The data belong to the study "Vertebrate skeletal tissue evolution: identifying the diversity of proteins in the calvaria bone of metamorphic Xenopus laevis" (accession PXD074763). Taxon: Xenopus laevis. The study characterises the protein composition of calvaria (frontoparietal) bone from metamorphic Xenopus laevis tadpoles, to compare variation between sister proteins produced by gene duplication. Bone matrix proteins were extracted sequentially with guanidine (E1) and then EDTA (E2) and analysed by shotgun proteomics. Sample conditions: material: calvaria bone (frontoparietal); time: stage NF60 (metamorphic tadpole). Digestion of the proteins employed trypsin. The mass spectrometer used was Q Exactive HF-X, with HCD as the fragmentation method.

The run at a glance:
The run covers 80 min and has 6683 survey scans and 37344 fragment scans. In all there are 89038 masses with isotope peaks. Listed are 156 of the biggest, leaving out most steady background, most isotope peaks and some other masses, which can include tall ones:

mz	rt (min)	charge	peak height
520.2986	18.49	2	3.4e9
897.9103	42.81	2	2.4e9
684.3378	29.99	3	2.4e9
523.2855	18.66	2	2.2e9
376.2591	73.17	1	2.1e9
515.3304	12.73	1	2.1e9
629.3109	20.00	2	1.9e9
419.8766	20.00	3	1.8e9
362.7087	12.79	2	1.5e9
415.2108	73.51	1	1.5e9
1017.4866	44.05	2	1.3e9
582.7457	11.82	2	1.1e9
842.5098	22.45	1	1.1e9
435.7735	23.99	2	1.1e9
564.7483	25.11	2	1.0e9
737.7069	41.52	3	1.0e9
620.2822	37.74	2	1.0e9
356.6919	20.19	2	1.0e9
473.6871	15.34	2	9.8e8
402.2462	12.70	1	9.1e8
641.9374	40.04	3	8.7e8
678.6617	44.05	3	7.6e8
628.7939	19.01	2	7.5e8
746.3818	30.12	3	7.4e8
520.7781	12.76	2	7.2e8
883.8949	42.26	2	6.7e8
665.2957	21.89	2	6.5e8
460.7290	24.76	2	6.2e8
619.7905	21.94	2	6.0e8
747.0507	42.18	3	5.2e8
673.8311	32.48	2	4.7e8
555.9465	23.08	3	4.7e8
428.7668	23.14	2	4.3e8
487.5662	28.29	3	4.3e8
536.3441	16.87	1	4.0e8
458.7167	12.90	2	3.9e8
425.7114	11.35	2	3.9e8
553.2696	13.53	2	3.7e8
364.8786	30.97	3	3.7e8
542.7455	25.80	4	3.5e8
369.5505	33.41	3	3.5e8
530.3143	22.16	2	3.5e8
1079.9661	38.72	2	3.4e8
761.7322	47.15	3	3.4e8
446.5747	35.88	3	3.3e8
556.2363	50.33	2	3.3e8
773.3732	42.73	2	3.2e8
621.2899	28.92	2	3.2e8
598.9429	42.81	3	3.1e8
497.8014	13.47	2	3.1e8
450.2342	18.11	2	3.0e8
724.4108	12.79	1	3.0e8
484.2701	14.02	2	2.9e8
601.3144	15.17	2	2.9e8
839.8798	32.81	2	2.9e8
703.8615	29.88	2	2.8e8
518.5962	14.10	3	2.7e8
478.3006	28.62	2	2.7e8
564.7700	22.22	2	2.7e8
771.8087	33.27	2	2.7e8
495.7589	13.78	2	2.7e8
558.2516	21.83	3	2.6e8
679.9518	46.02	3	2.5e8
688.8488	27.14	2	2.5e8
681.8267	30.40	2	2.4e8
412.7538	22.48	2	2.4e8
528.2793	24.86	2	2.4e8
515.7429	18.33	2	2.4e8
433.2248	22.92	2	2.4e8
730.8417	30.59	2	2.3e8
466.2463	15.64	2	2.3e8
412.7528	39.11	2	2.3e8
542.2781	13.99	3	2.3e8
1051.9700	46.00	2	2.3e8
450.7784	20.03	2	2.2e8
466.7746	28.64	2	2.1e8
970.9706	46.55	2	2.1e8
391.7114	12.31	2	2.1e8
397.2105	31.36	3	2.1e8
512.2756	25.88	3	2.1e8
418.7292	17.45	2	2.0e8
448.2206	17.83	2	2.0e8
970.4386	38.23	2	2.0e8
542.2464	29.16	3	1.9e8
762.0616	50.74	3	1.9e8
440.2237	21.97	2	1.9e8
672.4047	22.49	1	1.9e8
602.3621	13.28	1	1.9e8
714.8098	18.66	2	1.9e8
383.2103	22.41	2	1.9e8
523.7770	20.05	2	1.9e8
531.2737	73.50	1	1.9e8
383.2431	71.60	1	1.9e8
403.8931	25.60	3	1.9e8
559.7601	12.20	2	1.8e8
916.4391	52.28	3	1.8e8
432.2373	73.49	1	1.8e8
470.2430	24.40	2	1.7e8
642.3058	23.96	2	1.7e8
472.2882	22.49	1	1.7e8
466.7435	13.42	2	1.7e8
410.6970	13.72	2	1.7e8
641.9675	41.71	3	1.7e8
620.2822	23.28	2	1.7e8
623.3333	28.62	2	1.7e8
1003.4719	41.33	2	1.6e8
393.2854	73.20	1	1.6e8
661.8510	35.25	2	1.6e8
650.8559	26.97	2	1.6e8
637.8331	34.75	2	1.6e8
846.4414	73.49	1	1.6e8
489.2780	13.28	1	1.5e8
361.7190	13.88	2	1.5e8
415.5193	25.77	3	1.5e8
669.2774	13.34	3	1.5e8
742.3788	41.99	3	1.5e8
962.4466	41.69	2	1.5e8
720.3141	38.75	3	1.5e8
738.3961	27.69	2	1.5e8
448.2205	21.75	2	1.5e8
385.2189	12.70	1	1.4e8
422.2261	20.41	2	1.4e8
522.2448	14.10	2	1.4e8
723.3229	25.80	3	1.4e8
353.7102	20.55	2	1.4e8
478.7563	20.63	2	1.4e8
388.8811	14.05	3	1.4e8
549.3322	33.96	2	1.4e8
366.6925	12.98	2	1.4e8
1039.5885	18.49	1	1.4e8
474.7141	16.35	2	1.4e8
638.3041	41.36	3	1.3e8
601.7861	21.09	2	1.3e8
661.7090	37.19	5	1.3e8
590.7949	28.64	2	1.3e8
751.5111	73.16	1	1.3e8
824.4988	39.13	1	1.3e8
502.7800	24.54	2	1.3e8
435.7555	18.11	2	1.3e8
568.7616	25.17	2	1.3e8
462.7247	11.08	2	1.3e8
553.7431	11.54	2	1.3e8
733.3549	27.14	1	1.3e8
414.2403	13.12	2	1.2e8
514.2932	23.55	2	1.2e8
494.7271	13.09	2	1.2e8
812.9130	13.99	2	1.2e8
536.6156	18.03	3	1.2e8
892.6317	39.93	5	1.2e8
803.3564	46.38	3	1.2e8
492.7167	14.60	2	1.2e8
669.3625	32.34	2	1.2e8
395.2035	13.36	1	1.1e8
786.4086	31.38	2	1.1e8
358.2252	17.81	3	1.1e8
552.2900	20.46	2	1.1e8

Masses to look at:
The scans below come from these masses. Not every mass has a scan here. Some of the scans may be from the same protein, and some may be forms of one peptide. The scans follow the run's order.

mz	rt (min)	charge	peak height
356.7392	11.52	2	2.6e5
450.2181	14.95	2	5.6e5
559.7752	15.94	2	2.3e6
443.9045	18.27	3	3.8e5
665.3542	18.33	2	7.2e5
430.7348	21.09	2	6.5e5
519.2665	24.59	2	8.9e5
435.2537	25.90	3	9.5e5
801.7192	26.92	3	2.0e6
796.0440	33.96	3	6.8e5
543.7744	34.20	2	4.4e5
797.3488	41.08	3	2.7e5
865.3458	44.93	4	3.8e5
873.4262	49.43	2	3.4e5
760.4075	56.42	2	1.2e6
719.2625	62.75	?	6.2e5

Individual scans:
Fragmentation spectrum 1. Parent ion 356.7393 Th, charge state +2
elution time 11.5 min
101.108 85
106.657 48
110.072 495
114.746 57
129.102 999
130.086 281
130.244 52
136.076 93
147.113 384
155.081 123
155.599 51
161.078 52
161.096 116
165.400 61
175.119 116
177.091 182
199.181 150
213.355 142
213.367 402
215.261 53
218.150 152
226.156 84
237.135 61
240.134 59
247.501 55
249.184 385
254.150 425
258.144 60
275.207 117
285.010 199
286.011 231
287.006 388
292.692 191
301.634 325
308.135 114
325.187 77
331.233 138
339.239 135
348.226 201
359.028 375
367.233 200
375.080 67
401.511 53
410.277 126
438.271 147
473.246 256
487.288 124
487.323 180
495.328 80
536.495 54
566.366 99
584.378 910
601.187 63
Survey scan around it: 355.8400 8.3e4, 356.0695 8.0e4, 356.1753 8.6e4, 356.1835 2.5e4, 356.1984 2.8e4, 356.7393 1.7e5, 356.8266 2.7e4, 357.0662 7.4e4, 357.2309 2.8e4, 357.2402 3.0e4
Shortlist:
1. KPGVIAK: 95%
Protein: Elongation factor 1-delta (eef1d, P29693)
Explained peaks: 147.113 -> y1; 218.150 -> y2; 331.233 -> y3; 487.323 -> y5; 584.378 -> y6; 292.692 -> y6 2+; 226.156 -> b2; 495.328 -> b5; 566.366 -> b6; 129.102 -> y1-H2O; 130.086 -> y1-NH3; 101.108 -> a1; 348.226 -> precursor-NH3 2+; 254.150 -> int. PGV; 367.233 -> int. PGVI; 438.271 -> int. PGVIA

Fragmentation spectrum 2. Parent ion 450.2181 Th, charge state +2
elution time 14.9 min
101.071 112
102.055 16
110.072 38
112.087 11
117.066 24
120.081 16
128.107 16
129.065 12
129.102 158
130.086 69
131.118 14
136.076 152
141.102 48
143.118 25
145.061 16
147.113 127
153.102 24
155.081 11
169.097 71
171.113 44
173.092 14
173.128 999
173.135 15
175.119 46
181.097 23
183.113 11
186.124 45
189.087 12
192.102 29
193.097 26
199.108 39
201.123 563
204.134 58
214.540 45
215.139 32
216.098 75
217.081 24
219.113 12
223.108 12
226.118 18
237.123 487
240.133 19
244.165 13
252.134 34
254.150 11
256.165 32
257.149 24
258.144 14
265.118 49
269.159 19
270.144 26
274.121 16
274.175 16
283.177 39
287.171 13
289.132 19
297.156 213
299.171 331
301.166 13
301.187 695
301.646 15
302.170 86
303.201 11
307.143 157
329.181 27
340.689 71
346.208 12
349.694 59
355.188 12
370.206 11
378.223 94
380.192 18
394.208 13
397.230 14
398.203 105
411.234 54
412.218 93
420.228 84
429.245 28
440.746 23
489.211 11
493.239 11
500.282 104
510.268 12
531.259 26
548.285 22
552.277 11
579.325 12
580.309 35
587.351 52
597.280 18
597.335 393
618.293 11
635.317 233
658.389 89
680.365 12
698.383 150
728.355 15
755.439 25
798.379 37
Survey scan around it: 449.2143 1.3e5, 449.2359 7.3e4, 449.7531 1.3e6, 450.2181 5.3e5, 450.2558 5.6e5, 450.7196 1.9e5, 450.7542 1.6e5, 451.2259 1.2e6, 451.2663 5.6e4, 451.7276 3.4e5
Shortlist:
1. TYSQLC[Carbamidomethyl]K: 99%
Protein: Kazal-type serine protease inhibitor domain-containing protein 1 (XELAEV_18036946mg, A0A974HA66)
Explained peaks: 147.113 -> y1; 307.143 -> y2; 420.228 -> y3; 548.285 -> y4; 635.317 -> y5; 798.379 -> y6; 265.118 -> b2; 129.102 -> y1-H2O; 130.086 -> y1-NH3; 289.132 -> y2-H2O; 531.259 -> y4-NH3; 618.293 -> y5-NH3; 237.123 -> a2; 101.071 -> imm Q; 136.076 -> imm Y
Looks chimeric with: SLTPAQPGK, 2+, precursor 449.75. Ions: 201.123 -> b2; 204.134 -> y2; 301.187 -> y3; 302.170 -> b3; 429.245 -> y4; 500.282 -> y5; 597.335 -> y6; 698.383 -> y7

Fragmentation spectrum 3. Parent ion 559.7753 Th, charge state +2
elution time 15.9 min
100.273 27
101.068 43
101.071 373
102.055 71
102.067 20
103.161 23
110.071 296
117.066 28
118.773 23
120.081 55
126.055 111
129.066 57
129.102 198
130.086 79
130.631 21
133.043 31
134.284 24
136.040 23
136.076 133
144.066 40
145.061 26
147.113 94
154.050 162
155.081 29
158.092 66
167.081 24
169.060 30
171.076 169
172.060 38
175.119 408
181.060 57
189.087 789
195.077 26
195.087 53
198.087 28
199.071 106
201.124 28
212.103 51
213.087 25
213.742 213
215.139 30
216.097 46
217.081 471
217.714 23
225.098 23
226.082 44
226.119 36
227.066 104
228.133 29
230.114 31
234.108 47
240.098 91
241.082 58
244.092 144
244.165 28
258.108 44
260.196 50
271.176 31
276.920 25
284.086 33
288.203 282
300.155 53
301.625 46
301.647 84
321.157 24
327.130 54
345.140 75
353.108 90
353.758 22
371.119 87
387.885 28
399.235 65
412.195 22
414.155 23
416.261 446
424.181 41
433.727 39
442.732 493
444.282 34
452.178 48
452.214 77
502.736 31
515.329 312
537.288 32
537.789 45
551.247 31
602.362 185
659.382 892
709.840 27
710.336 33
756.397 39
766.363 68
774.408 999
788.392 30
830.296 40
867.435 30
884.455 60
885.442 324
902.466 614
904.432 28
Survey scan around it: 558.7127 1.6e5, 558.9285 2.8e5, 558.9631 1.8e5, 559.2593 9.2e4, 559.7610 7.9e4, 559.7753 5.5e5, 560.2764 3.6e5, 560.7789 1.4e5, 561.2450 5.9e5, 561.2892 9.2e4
Shortlist:
1. SEQDGSVQIR: 99%
Protein: Cell growth regulator with EF hand domain protein 1 (cgref1.L, A0A8J0V9K1)
Explained peaks: 175.119 -> y1; 288.203 -> y2; 416.261 -> y3; 515.329 -> y4; 602.362 -> y5; 659.382 -> y6; 774.408 -> y7; 902.466 -> y8; 217.081 -> b2; 345.140 -> b3; 158.092 -> y1-NH3; 271.176 -> y2-NH3; 399.235 -> y3-NH3; 756.397 -> y7-H2O; 884.455 -> y8-H2O; 885.442 -> y8-NH3; 442.732 -> y8-H2O 2+; 199.071 -> b2-H2O; 327.130 -> b3-H2O; 189.087 -> a2; 117.066 -> int. GS-CO; 145.061 -> int. GS; 216.097 -> int. QD-CO; 228.133 -> int. VQ; 230.114 -> int. EQ-CO; 240.098 -> int. EQ-H2O; 244.092 -> int. QD; 258.108 -> int. EQ; 101.071 -> imm Q; 102.055 -> imm E

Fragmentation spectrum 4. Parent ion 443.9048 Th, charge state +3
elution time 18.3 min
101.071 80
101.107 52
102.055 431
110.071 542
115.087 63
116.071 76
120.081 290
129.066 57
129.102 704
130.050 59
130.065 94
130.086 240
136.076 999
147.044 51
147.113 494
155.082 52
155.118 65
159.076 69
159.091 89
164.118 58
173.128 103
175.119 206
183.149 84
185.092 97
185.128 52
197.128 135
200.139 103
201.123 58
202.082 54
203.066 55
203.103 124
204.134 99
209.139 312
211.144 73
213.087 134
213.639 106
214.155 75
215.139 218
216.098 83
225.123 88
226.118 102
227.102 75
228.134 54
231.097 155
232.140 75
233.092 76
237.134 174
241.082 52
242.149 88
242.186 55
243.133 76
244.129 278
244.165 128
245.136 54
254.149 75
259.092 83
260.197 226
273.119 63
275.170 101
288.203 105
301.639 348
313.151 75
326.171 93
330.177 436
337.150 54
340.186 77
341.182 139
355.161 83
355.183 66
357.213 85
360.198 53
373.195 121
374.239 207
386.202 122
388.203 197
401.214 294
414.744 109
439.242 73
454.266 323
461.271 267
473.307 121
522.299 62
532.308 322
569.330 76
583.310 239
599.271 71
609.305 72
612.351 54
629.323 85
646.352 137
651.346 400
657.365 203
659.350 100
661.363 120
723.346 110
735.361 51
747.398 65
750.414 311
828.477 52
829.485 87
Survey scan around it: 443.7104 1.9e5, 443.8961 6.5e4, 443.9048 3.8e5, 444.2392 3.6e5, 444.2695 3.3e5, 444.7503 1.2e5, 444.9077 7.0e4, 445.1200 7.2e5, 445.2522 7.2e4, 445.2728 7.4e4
Shortlist:
1. KDPLETNASNLK: 99%
Protein: Cell growth regulator with EF hand domain protein 1 (cgref1.L, A0A8J0V9K1)
Explained peaks: 147.113 -> y1; 260.197 -> y2; 374.239 -> y3; 461.271 -> y4; 532.308 -> y5; 646.352 -> y6; 747.398 -> y7; 244.129 -> b2; 341.182 -> b3; 454.266 -> b4; 583.310 -> b5; 129.102 -> y1-H2O; 130.086 -> y1-NH3; 242.186 -> y2-H2O; 357.213 -> y3-NH3; 629.323 -> y6-NH3; 226.118 -> b2-H2O; 227.102 -> b2-NH3; 101.107 -> a1; 273.119 -> int. NAS; 326.171 -> int. DPL; 340.186 -> int. PLE; 386.202 -> int. ASNL; 102.055 -> imm E

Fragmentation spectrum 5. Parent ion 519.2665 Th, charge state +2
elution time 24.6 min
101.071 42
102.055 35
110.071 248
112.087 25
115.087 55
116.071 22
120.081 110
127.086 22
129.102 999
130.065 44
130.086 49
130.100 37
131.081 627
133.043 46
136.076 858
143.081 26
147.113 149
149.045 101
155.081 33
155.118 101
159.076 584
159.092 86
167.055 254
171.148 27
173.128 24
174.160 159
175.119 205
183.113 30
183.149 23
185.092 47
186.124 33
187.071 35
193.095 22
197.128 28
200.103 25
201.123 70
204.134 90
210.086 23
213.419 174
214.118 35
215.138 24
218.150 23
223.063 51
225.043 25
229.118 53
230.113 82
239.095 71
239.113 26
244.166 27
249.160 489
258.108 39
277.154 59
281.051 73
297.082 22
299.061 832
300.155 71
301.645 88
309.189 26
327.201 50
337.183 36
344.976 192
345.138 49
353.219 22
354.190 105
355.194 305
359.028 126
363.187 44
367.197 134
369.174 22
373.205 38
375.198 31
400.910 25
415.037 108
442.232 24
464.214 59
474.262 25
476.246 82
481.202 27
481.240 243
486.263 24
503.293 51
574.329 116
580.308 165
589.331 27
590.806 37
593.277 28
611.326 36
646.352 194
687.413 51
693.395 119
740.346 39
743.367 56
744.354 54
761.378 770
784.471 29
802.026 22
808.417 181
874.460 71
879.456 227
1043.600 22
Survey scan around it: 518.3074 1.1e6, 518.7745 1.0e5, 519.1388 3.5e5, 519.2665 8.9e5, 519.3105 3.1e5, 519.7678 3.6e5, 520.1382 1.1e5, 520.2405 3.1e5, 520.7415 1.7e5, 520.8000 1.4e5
Shortlist:
1. SAADLVNYGK: 99%
Protein: DEAD-box ATP-dependent RNA helicase 29-like isoform X1 (LOC121395715, A0A8J1LB94)
Explained peaks: 147.113 -> y1; 204.134 -> y2; 367.197 -> y3; 481.240 -> y4; 580.308 -> y5; 693.395 -> y6; 808.417 -> y7; 879.456 -> y8; 159.076 -> b2; 230.113 -> b3; 345.138 -> b4; 129.102 -> y1-H2O; 130.086 -> y1-NH3; 186.124 -> y2-H2O; 464.214 -> y4-NH3; 131.081 -> a2; 258.108 -> int. AAD; 300.155 -> int. ADL; 327.201 -> int. LVN; 442.232 -> int. DLVN; 136.076 -> imm Y

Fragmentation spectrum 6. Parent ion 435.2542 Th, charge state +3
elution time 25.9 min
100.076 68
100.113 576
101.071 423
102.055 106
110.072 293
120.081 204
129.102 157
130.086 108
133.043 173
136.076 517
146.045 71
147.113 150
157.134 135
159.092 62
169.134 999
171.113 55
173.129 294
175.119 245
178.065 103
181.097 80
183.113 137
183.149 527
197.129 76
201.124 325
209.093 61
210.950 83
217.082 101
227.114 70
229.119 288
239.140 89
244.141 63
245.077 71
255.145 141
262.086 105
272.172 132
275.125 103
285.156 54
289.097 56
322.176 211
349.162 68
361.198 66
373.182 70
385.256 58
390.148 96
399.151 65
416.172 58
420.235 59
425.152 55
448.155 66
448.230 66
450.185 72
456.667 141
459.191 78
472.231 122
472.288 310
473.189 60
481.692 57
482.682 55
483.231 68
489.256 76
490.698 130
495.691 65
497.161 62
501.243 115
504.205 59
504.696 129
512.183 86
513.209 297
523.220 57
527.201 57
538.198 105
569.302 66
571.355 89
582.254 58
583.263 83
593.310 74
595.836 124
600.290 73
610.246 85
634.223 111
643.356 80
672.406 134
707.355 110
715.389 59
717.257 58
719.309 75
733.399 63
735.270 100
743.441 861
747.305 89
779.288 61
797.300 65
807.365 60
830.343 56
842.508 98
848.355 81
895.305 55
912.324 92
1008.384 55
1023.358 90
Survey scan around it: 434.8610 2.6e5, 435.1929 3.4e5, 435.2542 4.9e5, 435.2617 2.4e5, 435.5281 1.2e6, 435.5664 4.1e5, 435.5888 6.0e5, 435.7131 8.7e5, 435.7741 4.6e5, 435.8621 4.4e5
Shortlist: none found

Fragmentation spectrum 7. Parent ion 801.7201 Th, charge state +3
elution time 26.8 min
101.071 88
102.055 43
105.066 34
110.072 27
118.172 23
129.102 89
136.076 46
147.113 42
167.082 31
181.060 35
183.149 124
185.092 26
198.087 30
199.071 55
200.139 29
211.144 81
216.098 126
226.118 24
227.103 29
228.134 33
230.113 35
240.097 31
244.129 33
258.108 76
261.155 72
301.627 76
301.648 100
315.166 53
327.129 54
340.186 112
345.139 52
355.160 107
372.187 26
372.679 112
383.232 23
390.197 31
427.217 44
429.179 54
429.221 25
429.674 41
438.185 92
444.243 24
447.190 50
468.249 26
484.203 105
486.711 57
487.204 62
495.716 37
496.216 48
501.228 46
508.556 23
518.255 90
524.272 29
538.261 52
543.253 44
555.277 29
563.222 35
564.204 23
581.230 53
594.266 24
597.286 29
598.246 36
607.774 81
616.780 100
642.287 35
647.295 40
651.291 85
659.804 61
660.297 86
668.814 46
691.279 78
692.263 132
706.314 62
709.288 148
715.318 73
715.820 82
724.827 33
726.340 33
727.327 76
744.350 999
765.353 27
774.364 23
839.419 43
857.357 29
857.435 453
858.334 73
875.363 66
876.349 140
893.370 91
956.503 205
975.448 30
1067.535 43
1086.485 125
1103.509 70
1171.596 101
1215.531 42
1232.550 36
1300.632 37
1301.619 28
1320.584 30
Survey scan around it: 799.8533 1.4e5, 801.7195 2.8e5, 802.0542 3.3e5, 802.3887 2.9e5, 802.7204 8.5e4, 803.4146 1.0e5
Shortlist:
1. QEADHQPSPIESQVLPEQENK: 99%
Protein: Cell growth regulator with EF hand domain protein 1 (cgref1.L, A0A8J0V9K1)
Explained peaks: 147.113 -> y1; 261.155 -> y2; 390.197 -> y3; 518.255 -> y4; 647.295 -> y5; 744.350 -> y6; 372.679 -> y6 2+; 857.435 -> y7; 429.221 -> y7 2+; 956.503 -> y8; 1171.596 -> y10; 1300.632 -> y11; 258.108 -> b2; 581.230 -> b5; 709.288 -> b6; 893.370 -> b8; 447.190 -> b8 2+; 495.716 -> b9 2+; 1103.509 -> b10; 1232.550 -> b11; 616.780 -> b11 2+; 660.297 -> b12 2+; 129.102 -> y1-H2O; 244.129 -> y2-NH3; 372.187 -> y3-H2O; 501.228 -> y4-NH3; 726.340 -> y6-H2O; 727.327 -> y6-NH3; 839.419 -> y7-H2O; 1067.535 -> y9-NH3; 240.097 -> b2-H2O; 563.222 -> b5-H2O; 564.204 -> b5-NH3; 691.279 -> b6-H2O; 692.263 -> b6-NH3; 875.363 -> b8-H2O; 876.349 -> b8-NH3; 438.185 -> b8-H2O 2+; 486.711 -> b9-H2O 2+; 487.204 -> b9-NH3 2+; 1086.485 -> b10-NH3; 543.253 -> b10-H2O 2+; 1215.531 -> b11-NH3; 607.774 -> b11-H2O 2+; 651.291 -> b12-H2O 2+; 715.318 -> b13-H2O 2+; 101.071 -> a1; 230.113 -> a2; 167.082 -> int. PS-H2O; 183.149 -> int. PI-CO; 185.092 -> int. PS; 198.087 -> int. SQ-H2O; 200.139 -> int. QV-CO; 211.144 -> int. PI; 216.098 -> int. SQ; 226.118 -> int. QP; 227.103 -> int. PE; 228.134 -> int. QV; 315.166 -> int. SQV; 327.129 -> int. ESQ-H2O; 340.186 -> int. PIE; 345.139 -> int. ESQ; 355.160 -> int. PEQ; 427.217 -> int. SPIE; 484.203 -> int. PEQE; 524.272 -> int. PSPIE; 555.277 -> int. PIESQ; 598.246 -> int. PEQEN; 102.055 -> imm E; 110.072 -> imm H; 715.820 -> b13-H2O 2+ isotope

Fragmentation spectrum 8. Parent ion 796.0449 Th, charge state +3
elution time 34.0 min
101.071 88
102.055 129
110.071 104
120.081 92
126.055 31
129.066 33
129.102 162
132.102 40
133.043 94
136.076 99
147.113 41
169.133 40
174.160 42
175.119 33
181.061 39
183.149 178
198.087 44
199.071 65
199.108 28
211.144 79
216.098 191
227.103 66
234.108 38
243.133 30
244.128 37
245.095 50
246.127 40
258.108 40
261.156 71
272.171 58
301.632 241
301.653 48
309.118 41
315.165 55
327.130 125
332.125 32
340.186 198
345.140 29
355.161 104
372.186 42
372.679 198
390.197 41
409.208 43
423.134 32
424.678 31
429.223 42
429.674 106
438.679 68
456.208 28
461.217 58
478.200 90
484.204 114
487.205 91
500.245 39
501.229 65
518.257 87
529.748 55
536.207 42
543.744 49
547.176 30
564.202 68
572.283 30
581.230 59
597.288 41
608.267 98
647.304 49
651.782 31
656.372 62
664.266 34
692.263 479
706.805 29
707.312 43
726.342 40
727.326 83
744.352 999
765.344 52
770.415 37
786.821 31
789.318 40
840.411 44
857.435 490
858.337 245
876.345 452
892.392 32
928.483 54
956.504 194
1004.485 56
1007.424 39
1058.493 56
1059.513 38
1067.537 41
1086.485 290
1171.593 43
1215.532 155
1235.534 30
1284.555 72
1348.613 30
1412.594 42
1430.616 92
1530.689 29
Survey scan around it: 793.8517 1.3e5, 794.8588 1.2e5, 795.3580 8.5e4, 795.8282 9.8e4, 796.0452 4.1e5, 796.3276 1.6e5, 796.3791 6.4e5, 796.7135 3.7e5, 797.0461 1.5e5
Relative to scan 7, this peptide measures about 17.03 Da lighter. Recurring here: that scan's y4, y5, y6, y6 2+, y7, y7 2+, y8 and y10. Shifted by that mass, divided by the ion's charge: that scan's b5 to 564.202, b6 to 692.263, b8 to 876.345, b8 2+ to 438.679, b9 2+ to 487.205.
Shortlist:
1. [Gln->pyro-Glu]-QEADHQPSPIESQVLPEQENK: 99%
Protein: Cell growth regulator with EF hand domain protein 1 (cgref1.L, A0A8J0V9K1)
Explained peaks: 147.113 -> y1; 261.156 -> y2; 390.197 -> y3; 518.257 -> y4; 647.304 -> y5; 744.352 -> y6; 372.679 -> y6 2+; 857.435 -> y7; 429.223 -> y7 2+; 956.504 -> y8; 1171.593 -> y10; 564.202 -> b5; 692.263 -> b6; 789.318 -> b7; 876.345 -> b8; 438.679 -> b8 2+; 487.205 -> b9 2+; 1086.485 -> b10; 543.744 -> b10 2+; 1215.532 -> b11; 608.267 -> b11 2+; 651.782 -> b12 2+; 1430.616 -> b13; 765.344 -> b14 2+; 129.102 -> y1-H2O; 244.128 -> y2-NH3; 372.186 -> y3-H2O; 500.245 -> y4-H2O; 501.229 -> y4-NH3; 726.342 -> y6-H2O; 727.326 -> y6-NH3; 840.411 -> y7-NH3; 1067.537 -> y9-NH3; 547.176 -> b5-NH3; 858.337 -> b8-H2O; 429.674 -> b8-H2O 2+; 478.200 -> b9-H2O 2+; 1284.555 -> b12-H2O; 1412.594 -> b13-H2O; 706.805 -> b13-H2O 2+; 536.207 -> a5; 664.266 -> a6; 1058.493 -> a10; 183.149 -> int. PI-CO; 198.087 -> int. SQ-H2O; 199.108 -> int. PE-CO; 211.144 -> int. PI; 216.098 -> int. SQ; 227.103 -> int. PE; 243.133 -> int. IE; 258.108 -> int. EQ; 315.165 -> int. SQV; 327.130 -> int. ESQ-H2O; 340.186 -> int. PIE; 345.140 -> int. ESQ; 355.161 -> int. PEQ; 484.204 -> int. PEQE; 101.071 -> imm Q; 102.055 -> imm E; 110.071 -> imm H; 707.312 -> b13-H2O 2+ isotope

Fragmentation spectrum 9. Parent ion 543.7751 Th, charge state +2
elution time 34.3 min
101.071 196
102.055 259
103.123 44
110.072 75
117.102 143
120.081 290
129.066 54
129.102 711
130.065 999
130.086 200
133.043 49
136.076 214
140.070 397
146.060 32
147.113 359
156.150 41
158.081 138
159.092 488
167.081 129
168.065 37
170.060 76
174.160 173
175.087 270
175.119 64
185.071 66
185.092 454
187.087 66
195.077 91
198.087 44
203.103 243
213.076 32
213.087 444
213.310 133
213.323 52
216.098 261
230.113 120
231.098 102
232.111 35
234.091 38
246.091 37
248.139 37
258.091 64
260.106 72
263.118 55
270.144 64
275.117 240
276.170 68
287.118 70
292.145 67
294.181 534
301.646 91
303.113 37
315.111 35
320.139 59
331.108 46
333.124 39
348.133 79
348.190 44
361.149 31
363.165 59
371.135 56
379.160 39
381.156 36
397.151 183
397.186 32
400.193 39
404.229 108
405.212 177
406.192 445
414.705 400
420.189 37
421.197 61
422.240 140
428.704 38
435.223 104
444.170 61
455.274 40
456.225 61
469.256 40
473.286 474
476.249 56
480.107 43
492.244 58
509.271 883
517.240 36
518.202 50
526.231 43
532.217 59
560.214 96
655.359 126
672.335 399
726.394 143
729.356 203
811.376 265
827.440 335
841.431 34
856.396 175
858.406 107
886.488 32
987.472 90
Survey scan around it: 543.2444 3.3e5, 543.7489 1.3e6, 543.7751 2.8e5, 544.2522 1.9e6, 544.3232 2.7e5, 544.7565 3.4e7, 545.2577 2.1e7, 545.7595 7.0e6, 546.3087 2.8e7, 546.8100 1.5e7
Shortlist:
1. VC[Carbamidomethyl]TASVFFR: 90%
Protein: MGC68628 protein (rarres1.L, Q6PB09)
Explained peaks: 175.119 -> y1; 469.256 -> y3; 655.359 -> y5; 726.394 -> y6; 827.440 -> y7; 987.472 -> y8; 260.106 -> b2; 232.111 -> a2; 120.081 -> imm F; 133.043 -> imm C(cam)

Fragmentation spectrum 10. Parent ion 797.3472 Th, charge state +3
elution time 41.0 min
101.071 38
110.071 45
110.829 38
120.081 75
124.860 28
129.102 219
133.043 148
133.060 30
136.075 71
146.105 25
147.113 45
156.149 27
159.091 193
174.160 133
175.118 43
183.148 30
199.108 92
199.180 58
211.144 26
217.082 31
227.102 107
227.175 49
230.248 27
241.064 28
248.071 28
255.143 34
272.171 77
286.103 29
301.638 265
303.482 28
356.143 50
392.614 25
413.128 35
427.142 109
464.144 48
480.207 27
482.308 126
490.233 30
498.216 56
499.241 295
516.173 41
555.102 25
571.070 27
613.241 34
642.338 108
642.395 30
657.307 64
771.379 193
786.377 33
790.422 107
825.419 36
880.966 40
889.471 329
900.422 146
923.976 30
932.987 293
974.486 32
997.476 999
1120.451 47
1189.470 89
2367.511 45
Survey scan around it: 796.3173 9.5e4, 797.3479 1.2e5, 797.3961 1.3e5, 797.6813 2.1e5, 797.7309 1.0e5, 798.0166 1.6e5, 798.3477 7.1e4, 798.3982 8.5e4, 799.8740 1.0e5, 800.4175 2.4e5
Shortlist:
1. LLDEGESC[Carbamidomethyl]TDC[Carbamidomethyl]IPEEC[Carbamidomethyl]PLPR: 99%
Protein: Kazal-type serine protease inhibitor domain-containing protein 1 (XELAEV_18036946mg, A0A974HA66)
Explained peaks: 175.118 -> y1; 272.171 -> y2; 482.308 -> y4; 642.338 -> y5; 771.379 -> y6; 900.422 -> y7; 997.476 -> y8; 499.241 -> y8 2+; 227.175 -> b2; 657.307 -> b6; 1120.451 -> b10; 255.143 -> y2-NH3; 490.233 -> y8-H2O 2+; 199.180 -> a2; 183.148 -> int. IP-CO; 199.108 -> int. PE-CO; 211.144 -> int. IP; 217.082 -> int. ES; 227.102 -> int. PE; 248.071 -> int. SC[Carbamidomethyl]; 356.143 -> int. PEE; 464.144 -> int. SC[Carbamidomethyl]TD; 516.173 -> int. PEEC[Carbamidomethyl]; 133.043 -> imm C(cam)

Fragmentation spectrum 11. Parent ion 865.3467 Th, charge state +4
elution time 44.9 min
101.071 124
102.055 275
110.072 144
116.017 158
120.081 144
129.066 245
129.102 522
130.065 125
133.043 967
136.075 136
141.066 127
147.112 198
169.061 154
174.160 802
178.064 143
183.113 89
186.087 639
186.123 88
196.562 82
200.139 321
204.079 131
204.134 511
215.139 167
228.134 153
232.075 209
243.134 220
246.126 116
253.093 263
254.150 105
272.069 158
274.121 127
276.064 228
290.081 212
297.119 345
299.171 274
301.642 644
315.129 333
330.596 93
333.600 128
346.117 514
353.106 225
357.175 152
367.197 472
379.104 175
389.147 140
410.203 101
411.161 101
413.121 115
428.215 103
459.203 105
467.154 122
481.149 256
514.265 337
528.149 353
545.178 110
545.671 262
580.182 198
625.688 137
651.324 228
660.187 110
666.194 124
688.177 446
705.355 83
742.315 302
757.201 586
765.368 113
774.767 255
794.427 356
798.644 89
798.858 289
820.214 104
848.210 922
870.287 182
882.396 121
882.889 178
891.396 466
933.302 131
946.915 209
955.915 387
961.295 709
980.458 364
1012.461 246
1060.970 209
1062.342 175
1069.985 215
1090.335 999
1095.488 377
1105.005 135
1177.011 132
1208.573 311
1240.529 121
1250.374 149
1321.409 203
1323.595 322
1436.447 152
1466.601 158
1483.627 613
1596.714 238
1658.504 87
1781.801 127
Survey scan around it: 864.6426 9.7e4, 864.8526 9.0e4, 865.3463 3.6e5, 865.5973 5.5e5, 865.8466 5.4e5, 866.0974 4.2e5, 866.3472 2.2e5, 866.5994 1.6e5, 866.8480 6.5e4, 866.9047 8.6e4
Shortlist:
1. DHC[Carbamidomethyl]DC[Carbamidomethyl]C[Carbamidomethyl]LEC[Carbamidomethyl]ANLEGQIC[Carbamidomethyl]DLDNTNHFYGK: 99%
Protein: Kazal-type serine protease inhibitor domain-containing protein 1 (XELAEV_18036946mg, A0A974HA66)
Explained peaks: 147.112 -> y1; 204.134 -> y2; 367.197 -> y3; 514.265 -> y4; 651.324 -> y5; 765.368 -> y6; 980.458 -> y8; 1095.488 -> y9; 1208.573 -> y10; 1323.595 -> y11; 1483.627 -> y12; 742.315 -> y12 2+; 1596.714 -> y13; 798.858 -> y13 2+; 1781.801 -> y15; 891.396 -> y15 2+; 955.915 -> y16 2+; 1012.461 -> y17 2+; 1105.005 -> y19 2+; 253.093 -> b2; 413.121 -> b3; 528.149 -> b4; 688.177 -> b5; 848.210 -> b6; 961.295 -> b7; 481.149 -> b7 2+; 1090.335 -> b8; 545.671 -> b8 2+; 1250.374 -> b9; 625.688 -> b9 2+; 1321.409 -> b10; 774.767 -> b12 2+; 129.102 -> y1-H2O; 186.123 -> y2-H2O; 1466.601 -> y12-NH3; 882.396 -> y15-H2O 2+; 882.889 -> y15-NH3 2+; 946.915 -> y16-H2O 2+; 1060.970 -> y18-NH3 2+; 1240.529 -> y21-H2O 2+; 660.187 -> a5; 820.214 -> a6; 933.302 -> a7; 1062.342 -> a8; 186.087 -> int. AN; 200.139 -> int. NL-CO; 204.079 -> int. C[Carbamidomethyl]A-CO; 215.139 -> int. LE-CO; 228.134 -> int. NL; 232.075 -> int. C[Carbamidomethyl]A; 243.134 -> int. LE; 246.126 -> int. C[Carbamidomethyl]L-CO; 272.069 -> int. EC[Carbamidomethyl]-H2O; 274.121 -> int. C[Carbamidomethyl]L; 276.064 -> int. C[Carbamidomethyl]D; 290.081 -> int. EC[Carbamidomethyl]; 297.119 -> int. EGQ-H2O; 299.171 -> int. ANL; 315.129 -> int. EGQ; 346.117 -> int. C[Carbamidomethyl]AN; 357.175 -> int. NLE; 389.147 -> int. IC[Carbamidomethyl]D; 428.215 -> int. ANLE; 459.203 -> int. C[Carbamidomethyl]ANL; 101.071 -> imm Q; 102.055 -> imm E; 110.072 -> imm H; 120.081 -> imm F; 133.043 -> imm C(cam); 136.075 -> imm Y

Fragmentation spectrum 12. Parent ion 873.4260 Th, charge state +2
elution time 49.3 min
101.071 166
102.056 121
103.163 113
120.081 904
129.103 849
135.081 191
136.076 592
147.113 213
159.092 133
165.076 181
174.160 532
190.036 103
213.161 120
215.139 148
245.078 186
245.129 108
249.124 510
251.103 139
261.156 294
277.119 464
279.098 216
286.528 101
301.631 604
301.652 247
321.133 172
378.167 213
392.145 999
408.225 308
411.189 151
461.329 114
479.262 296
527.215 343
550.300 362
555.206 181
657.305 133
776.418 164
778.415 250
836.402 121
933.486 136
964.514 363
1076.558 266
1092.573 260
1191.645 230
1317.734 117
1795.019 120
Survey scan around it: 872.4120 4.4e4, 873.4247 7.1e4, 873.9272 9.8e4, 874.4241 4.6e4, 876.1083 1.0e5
Shortlist:
1. FEDYVQSVDIAAFNK: 99%
Protein: Elongation factor 1-delta (eef1d, P29693)
Explained peaks: 147.113 -> y1; 261.156 -> y2; 408.225 -> y3; 479.262 -> y4; 550.300 -> y5; 778.415 -> y7; 964.514 -> y9; 1092.573 -> y10; 1191.645 -> y11; 277.119 -> b2; 392.145 -> b3; 555.206 -> b4; 129.103 -> y1-H2O; 249.124 -> a2; 527.215 -> a4; 245.078 -> int. ED; 251.103 -> int. DY-CO; 279.098 -> int. DY; 378.167 -> int. DYV; 101.071 -> imm Q; 102.056 -> imm E; 120.081 -> imm F; 136.076 -> imm Y

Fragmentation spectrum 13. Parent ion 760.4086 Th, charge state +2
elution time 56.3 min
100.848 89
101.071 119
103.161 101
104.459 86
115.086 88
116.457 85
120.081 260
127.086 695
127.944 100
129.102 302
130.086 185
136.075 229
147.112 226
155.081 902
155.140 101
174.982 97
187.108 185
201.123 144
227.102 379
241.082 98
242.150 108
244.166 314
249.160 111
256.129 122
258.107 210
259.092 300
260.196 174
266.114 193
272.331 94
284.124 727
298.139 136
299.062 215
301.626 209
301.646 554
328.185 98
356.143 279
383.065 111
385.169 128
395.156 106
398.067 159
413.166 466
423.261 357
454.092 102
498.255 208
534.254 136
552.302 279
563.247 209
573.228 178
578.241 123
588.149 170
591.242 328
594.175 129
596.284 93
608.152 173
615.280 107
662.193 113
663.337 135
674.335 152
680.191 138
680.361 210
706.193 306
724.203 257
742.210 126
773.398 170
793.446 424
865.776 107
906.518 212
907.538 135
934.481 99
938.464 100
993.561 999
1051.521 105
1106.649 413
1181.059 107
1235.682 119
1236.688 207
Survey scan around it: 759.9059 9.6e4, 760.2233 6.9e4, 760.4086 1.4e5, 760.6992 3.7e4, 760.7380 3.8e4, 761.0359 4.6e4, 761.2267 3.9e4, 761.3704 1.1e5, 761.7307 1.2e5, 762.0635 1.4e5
Shortlist:
1. GPEELSLLQEYLK isolated at M+1: 99%
Protein: Cell growth regulator with EF hand domain protein 1 (cgref1.L, A0A8J0V9K1)
Explained peaks: 147.112 -> y1; 260.196 -> y2; 423.261 -> y3; 552.302 -> y4; 680.361 -> y5; 793.446 -> y6; 993.561 -> y8; 1106.649 -> y9; 1235.682 -> y10; 155.081 -> b2; 284.124 -> b3; 413.166 -> b4; 129.102 -> y1-H2O; 130.086 -> y1-NH3; 663.337 -> y5-NH3; 266.114 -> b3-H2O; 395.156 -> b4-H2O; 127.086 -> a2; 256.129 -> a3; 385.169 -> a4; 201.123 -> int. LS; 227.102 -> int. PE; 241.082 -> int. EE-H2O; 242.150 -> int. LQ; 258.107 -> int. QE; 259.092 -> int. EE; 356.143 -> int. PEE; 534.254 -> int. LQEY; 101.071 -> imm Q; 136.075 -> imm Y; 1236.688 -> y10 isotope

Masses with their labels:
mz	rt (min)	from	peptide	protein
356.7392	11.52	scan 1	KPGVIAK	eef1d
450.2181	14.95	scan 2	TYSQLC[Carbamidomethyl]K	Kazal-type serine protease inhibitor domain-containing protein 1 (A0A974HA66)
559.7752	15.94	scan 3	SEQDGSVQIR	cgref1.L
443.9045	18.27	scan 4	KDPLETNASNLK	cgref1.L
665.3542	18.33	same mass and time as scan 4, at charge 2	KDPLETNASNLK	cgref1.L
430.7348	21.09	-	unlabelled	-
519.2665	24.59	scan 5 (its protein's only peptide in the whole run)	SAADLVNYGK	DEAD-box ATP-dependent RNA helicase 29-like isoform X1 (A0A8J1LB94) (rests on one peptide)
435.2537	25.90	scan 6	unlabelled	-
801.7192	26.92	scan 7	QEADHQPSPIESQVLPEQENK	cgref1.L
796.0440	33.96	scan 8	[Gln->pyro-Glu]-QEADHQPSPIESQVLPEQENK	cgref1.L
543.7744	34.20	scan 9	VC[Carbamidomethyl]TASVFFR	rarres1.L
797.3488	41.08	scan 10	LLDEGESC[Carbamidomethyl]TDC[Carbamidomethyl]IPEEC[Carbamidomethyl]PLPR	Kazal-type serine protease inhibitor domain-containing protein 1 (A0A974HA66)
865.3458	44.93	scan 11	DHC[Carbamidomethyl]DC[Carbamidomethyl]C[Carbamidomethyl]LEC[Carbamidomethyl]ANLEGQIC[Carbamidomethyl]DLDNTNHFYGK	Kazal-type serine protease inhibitor domain-containing protein 1 (A0A974HA66)
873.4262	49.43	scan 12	FEDYVQSVDIAAFNK	eef1d
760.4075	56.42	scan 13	GPEELSLLQEYLK isolated at M+1	cgref1.L
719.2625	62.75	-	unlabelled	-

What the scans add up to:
- Scans 1 and 12: 2 peptides of Elongation factor 1-delta (eef1d, P29693). These scans cover residues 173-179 and 250-264 of its 265 residues.
- Scans 2, 10 and 11: 3 peptides of Kazal-type serine protease inhibitor domain-containing protein 1 (XELAEV_18036946mg, A0A974HA66). These scans cover residues 43-62, 71-98 and 137-143 of its 299 residues.
- Scans 3, 4, 7, 8 and 13: 4 peptides of Cell growth regulator with EF hand domain protein 1 (cgref1.L, A0A8J0V9K1). These scans cover residues 78-87, 93-105, 107-118 and 254-274 of its 316 residues.